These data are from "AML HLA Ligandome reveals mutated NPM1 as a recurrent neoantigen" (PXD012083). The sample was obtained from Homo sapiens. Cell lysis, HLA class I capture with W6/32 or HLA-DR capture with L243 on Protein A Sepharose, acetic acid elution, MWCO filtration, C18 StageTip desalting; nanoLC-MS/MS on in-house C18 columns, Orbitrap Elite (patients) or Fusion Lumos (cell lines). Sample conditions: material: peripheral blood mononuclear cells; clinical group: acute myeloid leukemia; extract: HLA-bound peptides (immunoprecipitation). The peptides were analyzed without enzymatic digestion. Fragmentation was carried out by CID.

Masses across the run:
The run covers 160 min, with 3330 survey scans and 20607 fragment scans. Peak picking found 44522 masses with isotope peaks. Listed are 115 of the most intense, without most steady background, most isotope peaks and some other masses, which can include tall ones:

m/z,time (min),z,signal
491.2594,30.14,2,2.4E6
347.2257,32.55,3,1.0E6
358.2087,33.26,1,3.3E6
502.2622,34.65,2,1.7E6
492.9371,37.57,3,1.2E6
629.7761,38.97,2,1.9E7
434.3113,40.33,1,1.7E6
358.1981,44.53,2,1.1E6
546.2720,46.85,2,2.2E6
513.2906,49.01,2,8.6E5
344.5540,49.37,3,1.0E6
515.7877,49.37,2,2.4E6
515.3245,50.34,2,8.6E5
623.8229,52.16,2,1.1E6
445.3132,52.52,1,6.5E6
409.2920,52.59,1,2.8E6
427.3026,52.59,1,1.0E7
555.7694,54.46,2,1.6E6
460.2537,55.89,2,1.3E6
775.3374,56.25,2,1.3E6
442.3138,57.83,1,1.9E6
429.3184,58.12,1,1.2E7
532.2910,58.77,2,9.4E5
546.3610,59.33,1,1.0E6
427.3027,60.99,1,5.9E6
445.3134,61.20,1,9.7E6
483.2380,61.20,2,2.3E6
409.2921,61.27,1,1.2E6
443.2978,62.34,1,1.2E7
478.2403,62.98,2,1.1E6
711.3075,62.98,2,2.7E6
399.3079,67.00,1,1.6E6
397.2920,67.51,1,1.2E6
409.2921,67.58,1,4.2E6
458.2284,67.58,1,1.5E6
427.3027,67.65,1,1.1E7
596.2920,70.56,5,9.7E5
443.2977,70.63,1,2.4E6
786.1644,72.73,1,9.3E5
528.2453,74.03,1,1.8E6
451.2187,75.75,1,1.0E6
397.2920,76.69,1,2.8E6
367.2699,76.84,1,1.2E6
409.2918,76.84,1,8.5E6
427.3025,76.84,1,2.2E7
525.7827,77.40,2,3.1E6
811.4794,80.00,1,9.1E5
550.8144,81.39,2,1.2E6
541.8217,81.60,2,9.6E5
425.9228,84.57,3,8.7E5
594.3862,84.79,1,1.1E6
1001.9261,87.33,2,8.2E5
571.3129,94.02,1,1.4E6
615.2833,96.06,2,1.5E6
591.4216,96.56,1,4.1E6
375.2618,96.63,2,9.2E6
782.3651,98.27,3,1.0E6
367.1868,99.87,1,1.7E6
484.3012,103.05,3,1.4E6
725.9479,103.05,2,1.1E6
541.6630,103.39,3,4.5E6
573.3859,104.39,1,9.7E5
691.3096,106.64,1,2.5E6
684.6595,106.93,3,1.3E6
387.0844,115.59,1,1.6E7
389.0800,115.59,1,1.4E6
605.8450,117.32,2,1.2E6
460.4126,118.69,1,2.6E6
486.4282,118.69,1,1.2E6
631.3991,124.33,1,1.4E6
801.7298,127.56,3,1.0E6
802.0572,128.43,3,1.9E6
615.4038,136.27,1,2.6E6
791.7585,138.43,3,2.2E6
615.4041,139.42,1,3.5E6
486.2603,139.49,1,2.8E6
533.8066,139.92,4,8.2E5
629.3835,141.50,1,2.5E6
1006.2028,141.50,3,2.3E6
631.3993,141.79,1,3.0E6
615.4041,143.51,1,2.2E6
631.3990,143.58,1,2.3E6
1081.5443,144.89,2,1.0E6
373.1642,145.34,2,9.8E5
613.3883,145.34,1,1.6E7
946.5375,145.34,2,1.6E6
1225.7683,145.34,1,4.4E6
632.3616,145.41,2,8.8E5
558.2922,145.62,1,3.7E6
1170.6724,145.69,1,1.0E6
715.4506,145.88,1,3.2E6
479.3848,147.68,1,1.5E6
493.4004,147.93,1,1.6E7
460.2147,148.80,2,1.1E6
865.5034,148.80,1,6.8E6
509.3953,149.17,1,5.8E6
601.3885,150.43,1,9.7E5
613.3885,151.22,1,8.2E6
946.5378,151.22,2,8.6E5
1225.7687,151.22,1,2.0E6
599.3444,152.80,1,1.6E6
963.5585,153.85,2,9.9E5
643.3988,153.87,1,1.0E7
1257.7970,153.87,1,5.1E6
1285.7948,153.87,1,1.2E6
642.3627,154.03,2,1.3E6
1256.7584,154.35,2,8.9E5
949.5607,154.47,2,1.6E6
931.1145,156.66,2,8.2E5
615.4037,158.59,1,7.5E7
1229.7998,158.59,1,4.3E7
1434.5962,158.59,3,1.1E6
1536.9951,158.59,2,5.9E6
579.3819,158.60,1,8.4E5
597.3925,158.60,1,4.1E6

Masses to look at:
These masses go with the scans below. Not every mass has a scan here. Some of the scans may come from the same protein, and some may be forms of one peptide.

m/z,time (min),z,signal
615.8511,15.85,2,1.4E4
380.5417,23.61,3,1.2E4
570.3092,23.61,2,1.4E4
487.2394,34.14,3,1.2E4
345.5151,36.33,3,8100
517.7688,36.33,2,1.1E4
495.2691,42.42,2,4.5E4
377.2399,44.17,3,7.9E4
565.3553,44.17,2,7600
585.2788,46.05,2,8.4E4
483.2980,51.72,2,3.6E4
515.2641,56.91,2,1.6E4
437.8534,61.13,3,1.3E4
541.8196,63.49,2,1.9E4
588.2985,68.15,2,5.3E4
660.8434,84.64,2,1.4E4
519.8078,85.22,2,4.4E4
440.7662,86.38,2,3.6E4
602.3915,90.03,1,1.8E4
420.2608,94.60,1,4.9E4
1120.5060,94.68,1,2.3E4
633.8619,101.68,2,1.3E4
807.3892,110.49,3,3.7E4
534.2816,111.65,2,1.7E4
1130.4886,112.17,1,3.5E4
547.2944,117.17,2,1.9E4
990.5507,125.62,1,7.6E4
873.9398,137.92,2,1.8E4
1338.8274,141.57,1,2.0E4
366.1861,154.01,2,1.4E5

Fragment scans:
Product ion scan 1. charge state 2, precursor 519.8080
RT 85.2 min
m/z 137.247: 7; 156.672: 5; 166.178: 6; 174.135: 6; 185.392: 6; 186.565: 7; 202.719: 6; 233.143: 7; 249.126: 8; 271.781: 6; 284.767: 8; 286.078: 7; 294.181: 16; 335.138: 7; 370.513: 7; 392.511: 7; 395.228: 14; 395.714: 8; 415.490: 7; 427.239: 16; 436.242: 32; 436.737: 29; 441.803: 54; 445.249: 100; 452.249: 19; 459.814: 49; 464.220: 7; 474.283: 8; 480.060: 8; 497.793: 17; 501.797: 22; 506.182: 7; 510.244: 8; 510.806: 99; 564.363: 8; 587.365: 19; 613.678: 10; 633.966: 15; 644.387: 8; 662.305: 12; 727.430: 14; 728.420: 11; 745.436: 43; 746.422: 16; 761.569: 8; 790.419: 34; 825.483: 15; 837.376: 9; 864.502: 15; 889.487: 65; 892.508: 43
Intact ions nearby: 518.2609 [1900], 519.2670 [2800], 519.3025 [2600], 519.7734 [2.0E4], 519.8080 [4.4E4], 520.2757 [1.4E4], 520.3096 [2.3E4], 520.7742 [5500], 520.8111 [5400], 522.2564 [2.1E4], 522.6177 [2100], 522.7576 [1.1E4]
Suggested sequence: GRIFIGTFK - very strong, 99%
From: Small nuclear ribonucleoprotein-associated proteins B and B' (SNRPB, P14678) (or a close relative)
Ions assigned: p-H2O(2+) at 510.81, b7 at 745.44, b8 at 892.51, b5 at 587.37, y4 at 452.25, y2 at 294.18, y7 at 825.48, a8 at 864.50, y3 at 395.23, b7-H2O at 727.43, b6 at 644.39, b4 at 474.28

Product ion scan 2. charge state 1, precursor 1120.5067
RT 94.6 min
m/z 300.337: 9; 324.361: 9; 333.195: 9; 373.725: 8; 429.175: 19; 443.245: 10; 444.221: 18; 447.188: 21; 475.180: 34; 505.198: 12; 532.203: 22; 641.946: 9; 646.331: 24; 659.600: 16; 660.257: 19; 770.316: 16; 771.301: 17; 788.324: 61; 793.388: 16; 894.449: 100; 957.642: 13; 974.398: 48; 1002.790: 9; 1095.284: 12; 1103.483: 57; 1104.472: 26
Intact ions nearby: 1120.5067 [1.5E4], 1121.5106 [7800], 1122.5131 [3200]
Suggested sequence: (pyro)-QDTFGQQWK - very strong, 99%
From: Heterogeneous nuclear ribonucleoprotein Q (SYNCRIP, O60506)
Ions assigned: y7 at 894.45, b7 at 788.32, p-NH3 at 1103.48, b8 at 974.40, b4 at 475.18, y5 at 646.33, b5 at 532.20, a4 at 447.19, b6 at 660.26, b7-NH3 at 771.30, b7-H2O at 770.32, y6 at 793.39, y2 at 333.20

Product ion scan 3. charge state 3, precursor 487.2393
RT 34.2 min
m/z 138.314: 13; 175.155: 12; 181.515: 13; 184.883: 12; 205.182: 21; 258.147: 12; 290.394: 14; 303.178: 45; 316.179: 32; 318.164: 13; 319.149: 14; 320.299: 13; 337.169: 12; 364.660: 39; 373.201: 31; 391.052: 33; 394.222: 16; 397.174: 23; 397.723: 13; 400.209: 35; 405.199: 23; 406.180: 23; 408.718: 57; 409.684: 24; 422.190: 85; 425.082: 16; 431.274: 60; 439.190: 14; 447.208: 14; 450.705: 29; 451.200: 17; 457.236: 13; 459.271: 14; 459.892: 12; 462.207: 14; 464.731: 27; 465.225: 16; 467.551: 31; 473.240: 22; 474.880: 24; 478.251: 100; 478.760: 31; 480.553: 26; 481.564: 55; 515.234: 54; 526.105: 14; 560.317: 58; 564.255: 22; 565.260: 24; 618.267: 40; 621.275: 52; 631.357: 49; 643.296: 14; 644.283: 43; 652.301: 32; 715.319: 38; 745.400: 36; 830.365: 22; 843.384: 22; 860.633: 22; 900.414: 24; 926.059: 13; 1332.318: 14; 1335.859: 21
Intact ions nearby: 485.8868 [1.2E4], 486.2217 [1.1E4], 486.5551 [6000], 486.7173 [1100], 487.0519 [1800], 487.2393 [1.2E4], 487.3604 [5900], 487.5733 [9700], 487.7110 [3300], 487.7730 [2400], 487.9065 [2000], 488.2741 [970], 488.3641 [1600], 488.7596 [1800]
Suggested sequence: GRWDEANAEKQR - very strong, 99%
From: Oxysterol-binding protein 1 (OSBP, P22059)
Ions assigned: y3 at 431.27, y4 at 560.32, y7(2+) at 408.72, p-NH3(3+) at 481.56, b4 at 515.23, y5 at 631.36, y2 at 303.18, b5 at 644.28, b6 at 715.32, y6 at 745.40, b3 at 400.21, y5(2+) at 316.18, y6(2+) at 373.20, b8(2+) at 450.71, y8-NH3(2+) at 464.73, b7-H2O(2+) at 406.18, y8(2+) at 473.24, b11(2+) at 643.30

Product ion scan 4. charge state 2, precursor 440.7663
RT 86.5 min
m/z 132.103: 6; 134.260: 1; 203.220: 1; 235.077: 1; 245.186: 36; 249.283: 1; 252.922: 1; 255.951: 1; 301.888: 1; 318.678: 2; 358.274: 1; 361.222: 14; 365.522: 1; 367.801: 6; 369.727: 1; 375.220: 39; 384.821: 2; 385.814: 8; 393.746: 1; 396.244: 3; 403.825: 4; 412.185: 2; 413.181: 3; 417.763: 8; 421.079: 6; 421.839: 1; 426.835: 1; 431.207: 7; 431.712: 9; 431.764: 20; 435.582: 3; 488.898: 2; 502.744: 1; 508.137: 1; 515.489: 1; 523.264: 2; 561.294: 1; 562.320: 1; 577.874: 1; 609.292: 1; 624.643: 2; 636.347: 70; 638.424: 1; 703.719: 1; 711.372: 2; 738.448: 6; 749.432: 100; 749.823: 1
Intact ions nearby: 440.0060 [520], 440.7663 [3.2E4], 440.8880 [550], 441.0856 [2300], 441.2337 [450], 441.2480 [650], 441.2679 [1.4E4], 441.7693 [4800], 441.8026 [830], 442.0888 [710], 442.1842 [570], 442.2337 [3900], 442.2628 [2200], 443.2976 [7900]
Suggested sequence: AAGSHVIIL - moderate, 80%
From: DNA-(apurinic or apyrimidinic site) endonuclease 2 (APEX2, Q9UBZ4), if the peptide is right
Ions assigned: b8 at 749.43, b7 at 636.35, b8(2+) at 375.22, y2 at 245.19, p-H2O(2+) at 431.76, y1 at 132.10, y7 at 738.45, y8-H2O(2+) at 396.24, b7(2+) at 318.68, b6 at 523.26, y3 at 358.27, y7(2+) at 369.73

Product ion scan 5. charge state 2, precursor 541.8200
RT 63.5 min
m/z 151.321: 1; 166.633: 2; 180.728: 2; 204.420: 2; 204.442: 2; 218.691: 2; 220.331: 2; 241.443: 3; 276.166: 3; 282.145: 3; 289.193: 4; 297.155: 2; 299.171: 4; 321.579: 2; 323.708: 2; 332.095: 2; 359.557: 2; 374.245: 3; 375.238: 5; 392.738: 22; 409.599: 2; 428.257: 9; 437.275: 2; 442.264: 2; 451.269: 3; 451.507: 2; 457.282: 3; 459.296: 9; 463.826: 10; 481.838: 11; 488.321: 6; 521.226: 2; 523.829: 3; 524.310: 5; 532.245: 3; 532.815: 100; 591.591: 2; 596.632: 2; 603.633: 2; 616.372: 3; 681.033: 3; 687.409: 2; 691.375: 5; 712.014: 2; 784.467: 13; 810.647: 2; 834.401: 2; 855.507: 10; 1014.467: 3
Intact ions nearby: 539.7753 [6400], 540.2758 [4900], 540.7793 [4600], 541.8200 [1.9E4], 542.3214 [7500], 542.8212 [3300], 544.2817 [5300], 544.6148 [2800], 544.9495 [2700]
Suggested sequence: QVAPAQLVTR - very strong, 99%
From: Synaptotagmin-like protein 3 (SYTL3, Q4VX76)
Ions assigned: p-H2O(2+) at 532.82, y7(2+) at 392.74, y7 at 784.47, y8 at 855.51, y8(2+) at 428.26, y4 at 488.32, y3 at 375.24, b7-NH3 at 691.38, b3 at 299.17, y2 at 276.17, y5 at 616.37, b3-NH3 at 282.15, y6 at 687.41, internal-PAQ at 297.16, internal-QLVT at 442.26

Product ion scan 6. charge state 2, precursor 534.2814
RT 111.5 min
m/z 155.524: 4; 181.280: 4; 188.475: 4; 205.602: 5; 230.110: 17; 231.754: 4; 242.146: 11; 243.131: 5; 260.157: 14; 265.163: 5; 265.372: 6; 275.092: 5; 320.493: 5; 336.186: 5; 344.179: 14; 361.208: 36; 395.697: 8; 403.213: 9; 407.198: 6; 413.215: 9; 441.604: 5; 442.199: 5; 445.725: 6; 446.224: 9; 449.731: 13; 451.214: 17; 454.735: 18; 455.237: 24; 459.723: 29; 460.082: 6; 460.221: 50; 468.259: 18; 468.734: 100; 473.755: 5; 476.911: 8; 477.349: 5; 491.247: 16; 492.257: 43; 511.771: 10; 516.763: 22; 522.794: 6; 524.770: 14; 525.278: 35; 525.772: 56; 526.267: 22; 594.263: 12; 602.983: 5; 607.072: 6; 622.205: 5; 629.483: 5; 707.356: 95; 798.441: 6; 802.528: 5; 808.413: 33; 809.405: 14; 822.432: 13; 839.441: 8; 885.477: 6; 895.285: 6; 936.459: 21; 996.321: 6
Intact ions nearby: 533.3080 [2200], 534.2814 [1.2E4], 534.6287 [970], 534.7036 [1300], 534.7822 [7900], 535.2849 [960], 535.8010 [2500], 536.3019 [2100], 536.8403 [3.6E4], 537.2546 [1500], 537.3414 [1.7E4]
Suggested sequence: MPHDLITQL - moderate, 65%
From: Gamma-tubulin complex component 2 (TUBGCP2, Q9BSJ2), if the peptide is right
Ions assigned: b8(2+) at 468.73, b6 at 707.36, p-NH3(2+) at 525.77, b8-NH3(2+) at 460.22, y3 at 361.21, p-H2O(2+) at 525.28, b7 at 808.41, b8-H2O(2+) at 459.72, b8 at 936.46, y3-NH3 at 344.18, y2 at 260.16, y7-NH3 at 822.43, b5 at 594.26, b7-H2O(2+) at 395.70, y2-NH3 at 243.13

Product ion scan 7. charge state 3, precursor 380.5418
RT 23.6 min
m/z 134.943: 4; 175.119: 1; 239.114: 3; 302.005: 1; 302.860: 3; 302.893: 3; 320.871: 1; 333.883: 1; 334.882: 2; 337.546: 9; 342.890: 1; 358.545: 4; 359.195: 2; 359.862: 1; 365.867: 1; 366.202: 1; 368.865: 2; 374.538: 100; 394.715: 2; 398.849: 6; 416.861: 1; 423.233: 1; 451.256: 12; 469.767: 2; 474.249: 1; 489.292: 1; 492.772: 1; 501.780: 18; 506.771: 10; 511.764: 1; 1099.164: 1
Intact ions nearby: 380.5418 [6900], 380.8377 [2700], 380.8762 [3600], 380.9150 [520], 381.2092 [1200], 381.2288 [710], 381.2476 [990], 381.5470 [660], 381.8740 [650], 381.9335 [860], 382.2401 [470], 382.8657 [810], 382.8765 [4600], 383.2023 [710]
Suggested sequence: HTIAPMGTRR - very strong, 99%
From: Kelch-like protein 20 (KLHL20, Q9Y2M5)
Ions assigned: p-H2O(3+) at 374.54, y9(2+) at 501.78, y8(2+) at 451.26, b2 at 239.11, y6(2+) at 359.20, y7(2+) at 394.72, y9-H2O(2+) at 492.77, b4 at 423.23, y1 at 175.12, b9-H2O(2+) at 474.25, y4 at 489.29

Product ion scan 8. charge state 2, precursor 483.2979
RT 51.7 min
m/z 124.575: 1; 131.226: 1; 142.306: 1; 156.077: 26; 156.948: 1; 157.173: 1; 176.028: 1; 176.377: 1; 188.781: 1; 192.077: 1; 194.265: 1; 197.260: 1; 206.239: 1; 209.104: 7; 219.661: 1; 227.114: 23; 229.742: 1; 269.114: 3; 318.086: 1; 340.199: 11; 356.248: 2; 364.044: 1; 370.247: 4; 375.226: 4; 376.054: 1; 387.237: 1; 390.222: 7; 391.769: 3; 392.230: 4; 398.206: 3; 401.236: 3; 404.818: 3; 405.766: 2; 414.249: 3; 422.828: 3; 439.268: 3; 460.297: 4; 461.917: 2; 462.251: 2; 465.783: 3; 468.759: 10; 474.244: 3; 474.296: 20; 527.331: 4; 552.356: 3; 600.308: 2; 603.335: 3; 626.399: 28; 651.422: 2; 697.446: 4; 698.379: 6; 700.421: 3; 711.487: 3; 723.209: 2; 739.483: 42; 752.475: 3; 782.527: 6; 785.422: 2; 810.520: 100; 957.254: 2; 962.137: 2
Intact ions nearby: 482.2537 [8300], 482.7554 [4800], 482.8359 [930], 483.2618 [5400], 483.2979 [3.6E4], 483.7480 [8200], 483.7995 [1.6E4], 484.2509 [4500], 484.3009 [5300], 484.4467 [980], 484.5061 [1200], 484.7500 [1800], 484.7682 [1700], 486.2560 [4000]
Suggested sequence: GRTVLVIAH - very strong, 99%
From: ATP-binding cassette sub-family B member 10, mitochondrial (ABCB10, Q9NRK6) (or a close relative)
Ions assigned: b8 at 810.52, b7 at 739.48, b6 at 626.40, y1 at 156.08, y2 at 227.11, p-H2O(2+) at 474.30, y3 at 340.20, y2-H2O at 209.10, a8 at 782.53, b5 at 527.33, b7(2+) at 370.25, y4 at 439.27, a7 at 711.49, y7 at 752.48, b4 at 414.25, y5 at 552.36, b8(2+) at 405.77, y6 at 651.42

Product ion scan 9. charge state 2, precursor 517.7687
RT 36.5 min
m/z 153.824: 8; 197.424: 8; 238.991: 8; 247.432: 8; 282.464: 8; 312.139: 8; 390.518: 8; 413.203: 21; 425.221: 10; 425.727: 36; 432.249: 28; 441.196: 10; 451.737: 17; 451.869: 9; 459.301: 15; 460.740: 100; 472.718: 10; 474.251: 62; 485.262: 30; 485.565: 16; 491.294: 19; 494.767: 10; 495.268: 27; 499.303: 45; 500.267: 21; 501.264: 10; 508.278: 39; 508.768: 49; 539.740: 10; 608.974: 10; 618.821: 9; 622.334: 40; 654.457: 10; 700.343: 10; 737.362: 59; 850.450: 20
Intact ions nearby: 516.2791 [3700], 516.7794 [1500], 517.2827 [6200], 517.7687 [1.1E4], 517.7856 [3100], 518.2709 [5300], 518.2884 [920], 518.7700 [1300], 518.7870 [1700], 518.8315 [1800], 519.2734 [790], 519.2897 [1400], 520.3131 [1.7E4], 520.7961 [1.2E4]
Suggested sequence: SPIDMTSKR - very strong, 99%
From: Nuclear factor interleukin-3-regulated protein (NFIL3, Q16649)
Ions assigned: y8(2+) at 474.25, y6 at 737.36, p-H2O(2+) at 508.77, y5 at 622.33, y7(2+) at 425.73, b4 at 413.20, y7 at 850.45, y4 at 491.29

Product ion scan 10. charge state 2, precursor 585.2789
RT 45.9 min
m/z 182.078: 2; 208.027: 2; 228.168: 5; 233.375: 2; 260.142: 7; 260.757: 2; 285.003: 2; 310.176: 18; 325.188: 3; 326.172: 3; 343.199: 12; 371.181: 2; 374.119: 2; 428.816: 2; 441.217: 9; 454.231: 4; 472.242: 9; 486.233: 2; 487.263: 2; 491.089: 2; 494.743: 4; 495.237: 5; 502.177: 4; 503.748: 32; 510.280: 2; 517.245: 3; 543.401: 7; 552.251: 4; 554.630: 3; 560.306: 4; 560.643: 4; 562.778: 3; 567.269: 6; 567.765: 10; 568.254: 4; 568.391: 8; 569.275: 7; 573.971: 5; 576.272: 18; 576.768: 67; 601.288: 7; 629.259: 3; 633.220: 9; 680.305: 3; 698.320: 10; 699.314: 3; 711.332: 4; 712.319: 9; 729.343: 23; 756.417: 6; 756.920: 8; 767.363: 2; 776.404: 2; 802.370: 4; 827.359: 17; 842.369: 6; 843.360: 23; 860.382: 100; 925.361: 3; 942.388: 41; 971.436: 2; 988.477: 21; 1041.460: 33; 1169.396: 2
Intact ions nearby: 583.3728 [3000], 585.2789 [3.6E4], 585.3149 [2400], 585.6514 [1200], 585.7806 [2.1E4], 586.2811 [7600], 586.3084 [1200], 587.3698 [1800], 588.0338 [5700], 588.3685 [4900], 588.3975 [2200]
Suggested sequence: KVDEEQMKY - very strong, 99%
From: X-ray repair cross-complementing protein 5 (XRCC5, P13010)
Ions assigned: b7 at 860.38, p-NH3(2+) at 576.77, y7 at 942.39, y8 at 1041.46, b7-NH3 at 843.36, b6 at 729.34, b8 at 988.48, y2 at 310.18, p-H2O(2+) at 576.27, y6 at 827.36, b3 at 343.20, y5 at 698.32, b4 at 472.24, b6-NH3 at 712.32, y3 at 441.22, y4 at 569.28, b5 at 601.29, internal-MK at 260.14, b7-H2O at 842.37, b2 at 228.17, y4-NH3 at 552.25, b8(2+) at 494.74, internal-DEEQ at 502.18, b6-H2O at 711.33, b4-H2O at 454.23, y5-H2O at 680.31, b3-NH3 at 326.17, y7-NH3 at 925.36, b3-H2O at 325.19, internal-EQMK at 517.25, b8-NH3(2+) at 486.23, y1 at 182.08, internal-DEE at 374.12

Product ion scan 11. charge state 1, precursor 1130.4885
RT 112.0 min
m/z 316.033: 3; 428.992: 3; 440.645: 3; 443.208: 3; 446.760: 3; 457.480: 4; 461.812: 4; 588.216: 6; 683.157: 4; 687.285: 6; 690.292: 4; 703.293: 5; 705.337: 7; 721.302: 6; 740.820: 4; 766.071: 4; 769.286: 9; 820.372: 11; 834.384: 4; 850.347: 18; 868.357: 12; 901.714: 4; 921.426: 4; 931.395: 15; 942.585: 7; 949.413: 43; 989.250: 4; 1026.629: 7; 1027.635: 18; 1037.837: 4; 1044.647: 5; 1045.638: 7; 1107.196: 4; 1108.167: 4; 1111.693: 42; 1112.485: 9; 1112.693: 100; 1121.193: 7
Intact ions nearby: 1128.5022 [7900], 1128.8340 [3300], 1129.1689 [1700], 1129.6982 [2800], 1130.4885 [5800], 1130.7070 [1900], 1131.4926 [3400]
Suggested sequence: YVVDLDDEY - very strong, 99%
From: Protein Red (IK, Q13123)
Ions assigned: b8 at 949.41, y7-H2O at 850.35, b8-H2O at 931.40, y7 at 868.36, b7 at 820.37, y6 at 769.29, p-H2O at 1112.49, b6 at 705.34

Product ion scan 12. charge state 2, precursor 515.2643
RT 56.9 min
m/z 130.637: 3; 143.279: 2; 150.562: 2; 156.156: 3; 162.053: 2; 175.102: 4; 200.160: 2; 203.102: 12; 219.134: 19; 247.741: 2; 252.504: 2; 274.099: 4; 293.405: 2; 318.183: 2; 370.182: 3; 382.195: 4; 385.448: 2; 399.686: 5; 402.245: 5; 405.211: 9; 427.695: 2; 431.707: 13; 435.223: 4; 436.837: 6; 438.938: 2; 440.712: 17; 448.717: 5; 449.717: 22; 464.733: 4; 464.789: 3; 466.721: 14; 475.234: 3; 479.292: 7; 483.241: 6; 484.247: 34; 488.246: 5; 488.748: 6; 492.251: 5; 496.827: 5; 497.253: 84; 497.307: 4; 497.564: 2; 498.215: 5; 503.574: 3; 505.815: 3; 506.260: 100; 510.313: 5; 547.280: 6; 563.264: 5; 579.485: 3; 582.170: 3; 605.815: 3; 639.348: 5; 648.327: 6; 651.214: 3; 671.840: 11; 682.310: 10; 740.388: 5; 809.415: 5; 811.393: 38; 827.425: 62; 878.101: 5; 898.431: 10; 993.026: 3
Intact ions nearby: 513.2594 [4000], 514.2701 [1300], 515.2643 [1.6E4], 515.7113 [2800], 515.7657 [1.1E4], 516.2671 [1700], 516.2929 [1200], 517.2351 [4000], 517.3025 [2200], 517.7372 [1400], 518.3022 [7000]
Suggested sequence: TTSTRTYSL - very strong, 99%
From: Vimentin (VIM, P08670)
Ions assigned: p-H2O(2+) at 506.26, y7 at 827.43, b7 at 811.39, b8(2+) at 449.72, y2 at 219.13, b8-H2O(2+) at 440.71, b2 at 203.10, b8 at 898.43, y7-H2O(2+) at 405.21, b6 at 648.33, y4 at 483.24, b5 at 547.28, y6 at 740.39, y5 at 639.35, y7-H2O at 809.42, y8(2+) at 464.73, y3 at 382.20

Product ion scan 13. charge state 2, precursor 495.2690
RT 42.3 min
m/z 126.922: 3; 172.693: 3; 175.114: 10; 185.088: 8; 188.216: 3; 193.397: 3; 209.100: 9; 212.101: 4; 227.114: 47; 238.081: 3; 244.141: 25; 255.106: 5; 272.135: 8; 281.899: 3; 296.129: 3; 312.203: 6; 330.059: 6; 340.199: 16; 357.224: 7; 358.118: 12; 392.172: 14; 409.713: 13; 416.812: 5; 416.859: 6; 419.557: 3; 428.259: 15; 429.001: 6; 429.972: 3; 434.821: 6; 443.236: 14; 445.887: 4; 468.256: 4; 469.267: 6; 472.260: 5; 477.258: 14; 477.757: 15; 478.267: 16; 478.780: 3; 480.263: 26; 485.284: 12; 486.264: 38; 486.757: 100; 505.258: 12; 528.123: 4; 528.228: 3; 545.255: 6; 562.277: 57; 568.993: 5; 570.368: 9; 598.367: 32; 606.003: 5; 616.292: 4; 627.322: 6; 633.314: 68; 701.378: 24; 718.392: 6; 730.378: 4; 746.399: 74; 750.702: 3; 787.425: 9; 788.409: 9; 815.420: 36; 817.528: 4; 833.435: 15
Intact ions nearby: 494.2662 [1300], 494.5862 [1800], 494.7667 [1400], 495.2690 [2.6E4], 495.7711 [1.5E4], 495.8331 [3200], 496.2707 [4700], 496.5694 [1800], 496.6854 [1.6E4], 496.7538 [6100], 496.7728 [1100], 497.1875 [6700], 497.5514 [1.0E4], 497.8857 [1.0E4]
Suggested sequence: SRIAGLCNR - very strong, 99%
From: Sodium/potassium-transporting ATPase subunit alpha-1 (ATP1A1, P05023) (or a close relative)
Ions assigned: p-NH3(2+) at 486.76, y7 at 746.40, y6 at 633.31, y5 at 562.28, b2-NH3 at 227.11, p-H2O(2+) at 486.26, b8 at 815.42, b6 at 598.37, b2 at 244.14, b7 at 701.38, b3-NH3 at 340.20, b4 at 428.26, y8-NH3(2+) at 443.24, y3 at 392.17, y4 at 505.26, b5 at 485.28, a8 at 787.43, y2-NH3 at 272.14, b3 at 357.22, y5-NH3 at 545.26, b5-NH3 at 468.26, y6-NH3 at 616.29

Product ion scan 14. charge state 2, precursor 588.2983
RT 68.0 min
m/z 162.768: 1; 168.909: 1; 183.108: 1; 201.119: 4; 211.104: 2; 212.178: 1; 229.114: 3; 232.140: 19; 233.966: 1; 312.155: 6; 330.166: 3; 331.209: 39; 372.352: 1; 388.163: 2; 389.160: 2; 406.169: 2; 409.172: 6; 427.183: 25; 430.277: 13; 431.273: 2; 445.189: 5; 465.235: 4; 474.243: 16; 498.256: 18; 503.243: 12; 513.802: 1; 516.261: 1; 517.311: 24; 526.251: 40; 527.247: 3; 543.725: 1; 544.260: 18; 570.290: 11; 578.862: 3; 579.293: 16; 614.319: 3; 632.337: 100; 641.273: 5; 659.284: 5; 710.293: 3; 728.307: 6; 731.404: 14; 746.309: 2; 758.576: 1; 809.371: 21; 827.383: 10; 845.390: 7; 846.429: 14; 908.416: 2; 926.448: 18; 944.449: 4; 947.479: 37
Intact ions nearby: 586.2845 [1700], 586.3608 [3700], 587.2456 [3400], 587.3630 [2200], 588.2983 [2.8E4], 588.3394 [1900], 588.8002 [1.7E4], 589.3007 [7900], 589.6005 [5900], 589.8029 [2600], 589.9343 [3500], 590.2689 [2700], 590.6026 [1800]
Suggested sequence: EVTDVDSVVGR - very strong, 99%
From: Dedicator of cytokinesis protein 8 (DOCK8, Q8NF50)
Ions assigned: y6 at 632.34, b5-H2O at 526.25, y3 at 331.21, y9 at 947.48, b4-H2O at 427.18, y5 at 517.31, y2 at 232.14, b5 at 544.26, b9-H2O at 926.45, p-H2O(2+) at 579.29, y9(2+) at 474.24, y7 at 731.40, y8 at 846.43, y4 at 430.28, b8-H2O at 827.38, b8 at 845.39, b7-H2O at 728.31, b3-H2O at 312.16, b6-H2O at 641.27, b4 at 445.19, b6 at 659.28, b9 at 944.45, y9-H2O(2+) at 465.24, b2 at 229.11, y6-H2O at 614.32, b3 at 330.17, b2-H2O at 211.10

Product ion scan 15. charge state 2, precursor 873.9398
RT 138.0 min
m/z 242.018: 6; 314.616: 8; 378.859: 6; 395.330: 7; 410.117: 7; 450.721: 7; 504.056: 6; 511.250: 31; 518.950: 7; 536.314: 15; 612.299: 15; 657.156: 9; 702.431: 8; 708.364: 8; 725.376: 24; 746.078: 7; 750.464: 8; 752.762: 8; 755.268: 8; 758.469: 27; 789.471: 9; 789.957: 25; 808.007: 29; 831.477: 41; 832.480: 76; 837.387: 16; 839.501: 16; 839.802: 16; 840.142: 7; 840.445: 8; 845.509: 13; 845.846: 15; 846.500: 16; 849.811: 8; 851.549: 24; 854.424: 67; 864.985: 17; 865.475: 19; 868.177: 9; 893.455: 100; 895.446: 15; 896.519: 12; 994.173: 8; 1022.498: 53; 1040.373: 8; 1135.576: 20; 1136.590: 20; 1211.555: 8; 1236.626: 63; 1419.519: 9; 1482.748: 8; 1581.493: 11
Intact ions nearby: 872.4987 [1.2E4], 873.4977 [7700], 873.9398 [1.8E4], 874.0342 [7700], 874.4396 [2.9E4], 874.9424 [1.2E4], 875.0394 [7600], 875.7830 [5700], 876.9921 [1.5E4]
Suggested sequence: DPANITLEPMEIRTF - strong, 90%
From: Lysosomal alpha-mannosidase (MAN2B1, O00754)
Ions assigned: y7 at 893.46, b8 at 854.42, y10 at 1236.63, y8 at 1022.50, b5 at 511.25, b7 at 725.38, y9 at 1135.58, b8-NH3 at 837.39, b6 at 612.30, y4 at 536.31, b11 at 1211.56, b7-NH3 at 708.36

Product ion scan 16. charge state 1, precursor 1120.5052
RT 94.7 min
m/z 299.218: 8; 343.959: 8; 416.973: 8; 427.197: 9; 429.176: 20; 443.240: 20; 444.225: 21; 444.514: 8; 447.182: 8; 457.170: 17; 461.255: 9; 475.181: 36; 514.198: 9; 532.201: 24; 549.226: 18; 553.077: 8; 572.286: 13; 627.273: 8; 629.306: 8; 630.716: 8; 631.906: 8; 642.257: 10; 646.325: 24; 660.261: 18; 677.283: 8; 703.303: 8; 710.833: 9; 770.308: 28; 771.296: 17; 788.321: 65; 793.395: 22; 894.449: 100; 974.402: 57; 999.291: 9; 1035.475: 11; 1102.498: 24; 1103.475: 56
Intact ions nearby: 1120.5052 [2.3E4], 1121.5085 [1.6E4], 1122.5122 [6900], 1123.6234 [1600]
The same precursor as scan 2 and at about the same time. The peaks in common include scan 2's b4, b5, b6, b7, b8, y5, y6 and y7.
Suggested sequence: (pyro)-QDTFGQQWK - very strong, 99%
From: Heterogeneous nuclear ribonucleoprotein Q (SYNCRIP, O60506)
Ions assigned: y7 at 894.45, b7 at 788.32, b8 at 974.40, p-NH3 at 1103.48, b4 at 475.18, b7-H2O at 770.31, p-H2O at 1102.50, y5 at 646.33, b5 at 532.20, y6 at 793.40, y3-H2O at 443.24, b6 at 660.26, b7-NH3 at 771.30, b4-H2O at 457.17, y4-NH3 at 572.29, b6-H2O at 642.26, b5-H2O at 514.20, y3 at 461.26, y5-NH3 at 629.31

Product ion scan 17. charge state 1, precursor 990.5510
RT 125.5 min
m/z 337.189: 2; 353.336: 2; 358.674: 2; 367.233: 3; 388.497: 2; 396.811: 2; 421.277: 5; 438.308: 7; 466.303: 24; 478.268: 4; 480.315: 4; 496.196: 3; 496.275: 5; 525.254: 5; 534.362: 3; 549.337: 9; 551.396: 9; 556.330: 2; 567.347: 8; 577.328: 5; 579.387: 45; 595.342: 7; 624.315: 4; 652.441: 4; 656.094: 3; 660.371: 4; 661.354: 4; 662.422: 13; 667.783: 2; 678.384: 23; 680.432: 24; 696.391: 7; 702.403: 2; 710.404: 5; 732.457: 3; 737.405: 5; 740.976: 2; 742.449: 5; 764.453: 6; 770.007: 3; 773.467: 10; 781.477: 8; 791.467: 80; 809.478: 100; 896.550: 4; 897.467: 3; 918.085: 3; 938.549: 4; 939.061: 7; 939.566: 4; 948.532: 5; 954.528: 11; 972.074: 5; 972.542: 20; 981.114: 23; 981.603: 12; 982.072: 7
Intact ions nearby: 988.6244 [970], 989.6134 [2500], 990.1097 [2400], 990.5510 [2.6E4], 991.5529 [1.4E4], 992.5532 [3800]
Suggested sequence: GPVLVITEY - very strong, 99%
From: Macrophage colony-stimulating factor 1 receptor (CSF1R, P07333)
Ions assigned: b8 at 809.48, b8-H2O at 791.47, b6 at 579.39, b7 at 680.43, b5 at 466.30, p-H2O at 972.54, b7-H2O at 662.42, a8 at 781.48, a5 at 438.31, y4 at 525.25, y6 at 737.41, y5 at 624.32, a7 at 652.44, b4 at 367.23

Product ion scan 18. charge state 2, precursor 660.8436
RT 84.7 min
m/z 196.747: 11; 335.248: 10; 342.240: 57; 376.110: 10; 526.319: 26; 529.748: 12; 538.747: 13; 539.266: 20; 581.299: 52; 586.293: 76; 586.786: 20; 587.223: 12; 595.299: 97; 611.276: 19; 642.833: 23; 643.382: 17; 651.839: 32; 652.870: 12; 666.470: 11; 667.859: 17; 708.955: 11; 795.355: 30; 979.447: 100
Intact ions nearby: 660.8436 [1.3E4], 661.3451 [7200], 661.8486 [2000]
Suggested sequence: none found

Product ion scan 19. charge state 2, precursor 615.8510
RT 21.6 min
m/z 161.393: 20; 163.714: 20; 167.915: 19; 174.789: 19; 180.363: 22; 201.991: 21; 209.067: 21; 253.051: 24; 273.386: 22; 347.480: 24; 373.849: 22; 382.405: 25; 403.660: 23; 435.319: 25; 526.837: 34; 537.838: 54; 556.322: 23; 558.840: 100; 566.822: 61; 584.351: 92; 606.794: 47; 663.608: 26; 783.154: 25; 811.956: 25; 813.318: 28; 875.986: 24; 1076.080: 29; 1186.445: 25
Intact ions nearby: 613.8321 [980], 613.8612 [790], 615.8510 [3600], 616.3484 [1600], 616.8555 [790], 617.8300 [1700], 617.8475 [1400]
Suggested sequence: unassigned

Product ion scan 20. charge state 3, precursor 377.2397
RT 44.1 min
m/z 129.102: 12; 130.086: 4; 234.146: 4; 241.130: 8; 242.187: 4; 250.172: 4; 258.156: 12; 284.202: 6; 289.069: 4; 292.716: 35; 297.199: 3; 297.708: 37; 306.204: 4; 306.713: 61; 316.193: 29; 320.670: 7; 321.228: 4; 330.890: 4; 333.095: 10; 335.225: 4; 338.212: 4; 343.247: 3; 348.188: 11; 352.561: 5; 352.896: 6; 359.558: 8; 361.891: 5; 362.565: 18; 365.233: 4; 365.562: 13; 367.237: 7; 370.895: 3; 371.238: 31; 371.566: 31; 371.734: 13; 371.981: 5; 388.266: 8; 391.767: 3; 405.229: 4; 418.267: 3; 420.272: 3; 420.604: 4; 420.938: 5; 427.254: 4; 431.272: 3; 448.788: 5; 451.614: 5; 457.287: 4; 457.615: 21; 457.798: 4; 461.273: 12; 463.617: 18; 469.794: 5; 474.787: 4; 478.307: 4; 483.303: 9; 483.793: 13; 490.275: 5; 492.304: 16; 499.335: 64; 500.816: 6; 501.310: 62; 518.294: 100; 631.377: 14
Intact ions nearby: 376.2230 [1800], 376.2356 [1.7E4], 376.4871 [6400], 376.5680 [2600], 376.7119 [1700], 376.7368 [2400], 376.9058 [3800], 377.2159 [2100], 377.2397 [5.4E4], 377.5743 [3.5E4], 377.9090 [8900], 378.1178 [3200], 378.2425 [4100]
Suggested sequence: TRIKIGLNSK - very strong, 99%
From: Pre-mRNA-processing-splicing factor 8 (PRPF8, Q6P2Q9)
Ions assigned: y5 at 518.29, b4 at 499.34, b5(2+) at 306.71, b5-H2O(2+) at 297.71, p-NH3(3+) at 371.57, b3 at 371.24, y6(2+) at 316.19, b9(2+) at 492.30, y6 at 631.38, b9-NH3(2+) at 483.79, y4 at 461.27, y1-H2O at 129.10, b2 at 258.16, y3 at 348.19, b9-H2O(2+) at 483.30, b2-NH3 at 241.13, b8(2+) at 448.79, y2 at 234.15, y1-NH3 at 130.09, internal-IK at 242.19, b6(2+) at 335.23, b4(2+) at 250.17, a3 at 343.25, b7(2+) at 391.77

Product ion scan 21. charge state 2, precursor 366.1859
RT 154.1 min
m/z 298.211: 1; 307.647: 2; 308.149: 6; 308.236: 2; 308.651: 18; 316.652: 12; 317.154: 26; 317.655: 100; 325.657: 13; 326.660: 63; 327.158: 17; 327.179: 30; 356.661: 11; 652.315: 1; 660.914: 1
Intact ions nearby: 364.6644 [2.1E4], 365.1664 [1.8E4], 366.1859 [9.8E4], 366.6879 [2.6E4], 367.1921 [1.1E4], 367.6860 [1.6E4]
Suggested sequence: no reliable match

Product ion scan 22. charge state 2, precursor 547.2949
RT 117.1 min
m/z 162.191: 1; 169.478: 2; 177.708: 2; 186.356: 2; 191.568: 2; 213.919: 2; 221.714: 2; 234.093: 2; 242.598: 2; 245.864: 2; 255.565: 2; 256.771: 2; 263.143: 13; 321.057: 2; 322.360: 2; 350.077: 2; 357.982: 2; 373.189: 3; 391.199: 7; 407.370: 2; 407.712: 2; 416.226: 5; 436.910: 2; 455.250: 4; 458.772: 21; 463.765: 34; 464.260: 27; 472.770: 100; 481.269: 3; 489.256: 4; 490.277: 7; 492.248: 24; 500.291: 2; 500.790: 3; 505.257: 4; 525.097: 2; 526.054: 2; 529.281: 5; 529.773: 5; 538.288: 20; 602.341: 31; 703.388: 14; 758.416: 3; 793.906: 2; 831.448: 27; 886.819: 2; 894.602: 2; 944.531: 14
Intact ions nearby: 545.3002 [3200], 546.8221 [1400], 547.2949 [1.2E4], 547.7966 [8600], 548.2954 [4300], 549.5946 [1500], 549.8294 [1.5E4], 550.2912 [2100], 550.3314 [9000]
Suggested sequence: GRQFLTQLM - very strong, 99%
From: Splicing factor 3A subunit 1 (SF3A1, Q15459)
Ions assigned: b8(2+) at 472.77, b8-H2O(2+) at 463.77, b5 at 602.34, b8-NH3(2+) at 464.26, b7 at 831.45, y4 at 492.25, p-H2O(2+) at 538.29, b6 at 703.39, b8 at 944.53, y2 at 263.14, y3 at 391.20, b7(2+) at 416.23, b4 at 489.26, y3-H2O at 373.19, b7-NH3(2+) at 407.71

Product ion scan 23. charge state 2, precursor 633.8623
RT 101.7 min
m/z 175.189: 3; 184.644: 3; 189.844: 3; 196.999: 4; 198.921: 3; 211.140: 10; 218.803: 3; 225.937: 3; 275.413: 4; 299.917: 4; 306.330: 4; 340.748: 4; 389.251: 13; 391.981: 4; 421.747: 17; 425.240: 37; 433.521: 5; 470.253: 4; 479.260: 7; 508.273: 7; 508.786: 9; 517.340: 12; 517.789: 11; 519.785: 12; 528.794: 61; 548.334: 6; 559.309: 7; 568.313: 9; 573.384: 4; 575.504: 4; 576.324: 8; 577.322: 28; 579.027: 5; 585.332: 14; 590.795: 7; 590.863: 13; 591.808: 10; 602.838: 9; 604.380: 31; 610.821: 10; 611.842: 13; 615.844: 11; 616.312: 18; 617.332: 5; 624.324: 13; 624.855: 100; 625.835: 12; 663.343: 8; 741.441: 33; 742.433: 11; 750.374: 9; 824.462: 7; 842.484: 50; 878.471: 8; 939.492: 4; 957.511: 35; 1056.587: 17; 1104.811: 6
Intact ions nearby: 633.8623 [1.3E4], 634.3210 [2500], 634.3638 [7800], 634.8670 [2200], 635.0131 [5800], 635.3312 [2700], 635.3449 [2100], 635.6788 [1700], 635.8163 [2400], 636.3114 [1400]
Suggested sequence: PLVDTHSKRTL - very strong, 99%
From: Vimentin (VIM, P08670)
Ions assigned: p-H2O(2+) at 624.86, y9(2+) at 528.79, y7 at 842.48, b4 at 425.24, y8 at 957.51, y6 at 741.44, y5 at 604.38, y9 at 1056.59, y7(2+) at 421.75, y10(2+) at 585.33, y3 at 389.25, y4 at 517.34, y9-H2O(2+) at 519.79, b9(2+) at 517.79, b2 at 211.14, b9-H2O(2+) at 508.79, b10(2+) at 568.31, b7 at 750.37, y10-H2O(2+) at 576.32, b8 at 878.47, b6 at 663.34, y8(2+) at 479.26, b10-H2O(2+) at 559.31, b5-H2O at 508.27, y7-H2O at 824.46, y8-H2O at 939.49, y8-H2O(2+) at 470.25

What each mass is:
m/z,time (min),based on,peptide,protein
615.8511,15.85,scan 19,unknown,-
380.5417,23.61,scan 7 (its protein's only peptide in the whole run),HTIAPMGTRR,KLHL20 (rests on one peptide)
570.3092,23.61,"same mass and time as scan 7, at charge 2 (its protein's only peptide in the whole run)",HTIAPMGTRR,KLHL20 (rests on one peptide)
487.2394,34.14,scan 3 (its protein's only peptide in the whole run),GRWDEANAEKQR,OSBP (rests on one peptide)
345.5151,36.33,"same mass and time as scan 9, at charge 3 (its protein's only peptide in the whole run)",SPIDMTSKR,NFIL3 (rests on one peptide)
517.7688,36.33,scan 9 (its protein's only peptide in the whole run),SPIDMTSKR,NFIL3 (rests on one peptide)
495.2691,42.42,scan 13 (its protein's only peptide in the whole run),SRIAGLCNR,ATP1A1 (or a close relative) (rests on one peptide)
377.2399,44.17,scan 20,TRIKIGLNSK,PRPF8
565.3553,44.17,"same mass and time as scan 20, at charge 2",TRIKIGLNSK,PRPF8
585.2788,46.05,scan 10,KVDEEQMKY,XRCC5
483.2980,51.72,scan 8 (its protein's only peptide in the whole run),GRTVLVIAH,ABCB10 (or a close relative) (rests on one peptide)
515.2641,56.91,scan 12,TTSTRTYSL,VIM
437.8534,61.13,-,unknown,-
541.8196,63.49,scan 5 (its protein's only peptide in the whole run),QVAPAQLVTR,SYTL3 (rests on one peptide)
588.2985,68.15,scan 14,EVTDVDSVVGR,DOCK8
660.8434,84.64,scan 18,unknown,-
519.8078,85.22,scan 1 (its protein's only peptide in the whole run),GRIFIGTFK,SNRPB (or a close relative) (rests on one peptide)
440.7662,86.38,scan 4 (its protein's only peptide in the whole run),AAGSHVIIL (uncertain),"APEX2, if the peptide is right (rests on one peptide)"
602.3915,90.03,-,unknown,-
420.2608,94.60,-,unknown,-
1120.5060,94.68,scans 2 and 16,(pyro)-QDTFGQQWK,SYNCRIP
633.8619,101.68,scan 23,PLVDTHSKRTL,VIM
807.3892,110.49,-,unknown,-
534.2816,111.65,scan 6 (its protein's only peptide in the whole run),MPHDLITQL (uncertain),"TUBGCP2, if the peptide is right (rests on one peptide)"
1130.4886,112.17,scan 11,YVVDLDDEY,IK
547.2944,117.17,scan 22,GRQFLTQLM,SF3A1
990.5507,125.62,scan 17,GPVLVITEY,CSF1R
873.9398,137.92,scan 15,DPANITLEPMEIRTF,MAN2B1
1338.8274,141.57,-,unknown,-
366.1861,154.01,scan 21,unknown,-

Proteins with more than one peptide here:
- Scans 12 and 23: 2 peptides of Vimentin (VIM, P08670). These scans cover residues 32-40 and 432-442 of its 466 residues.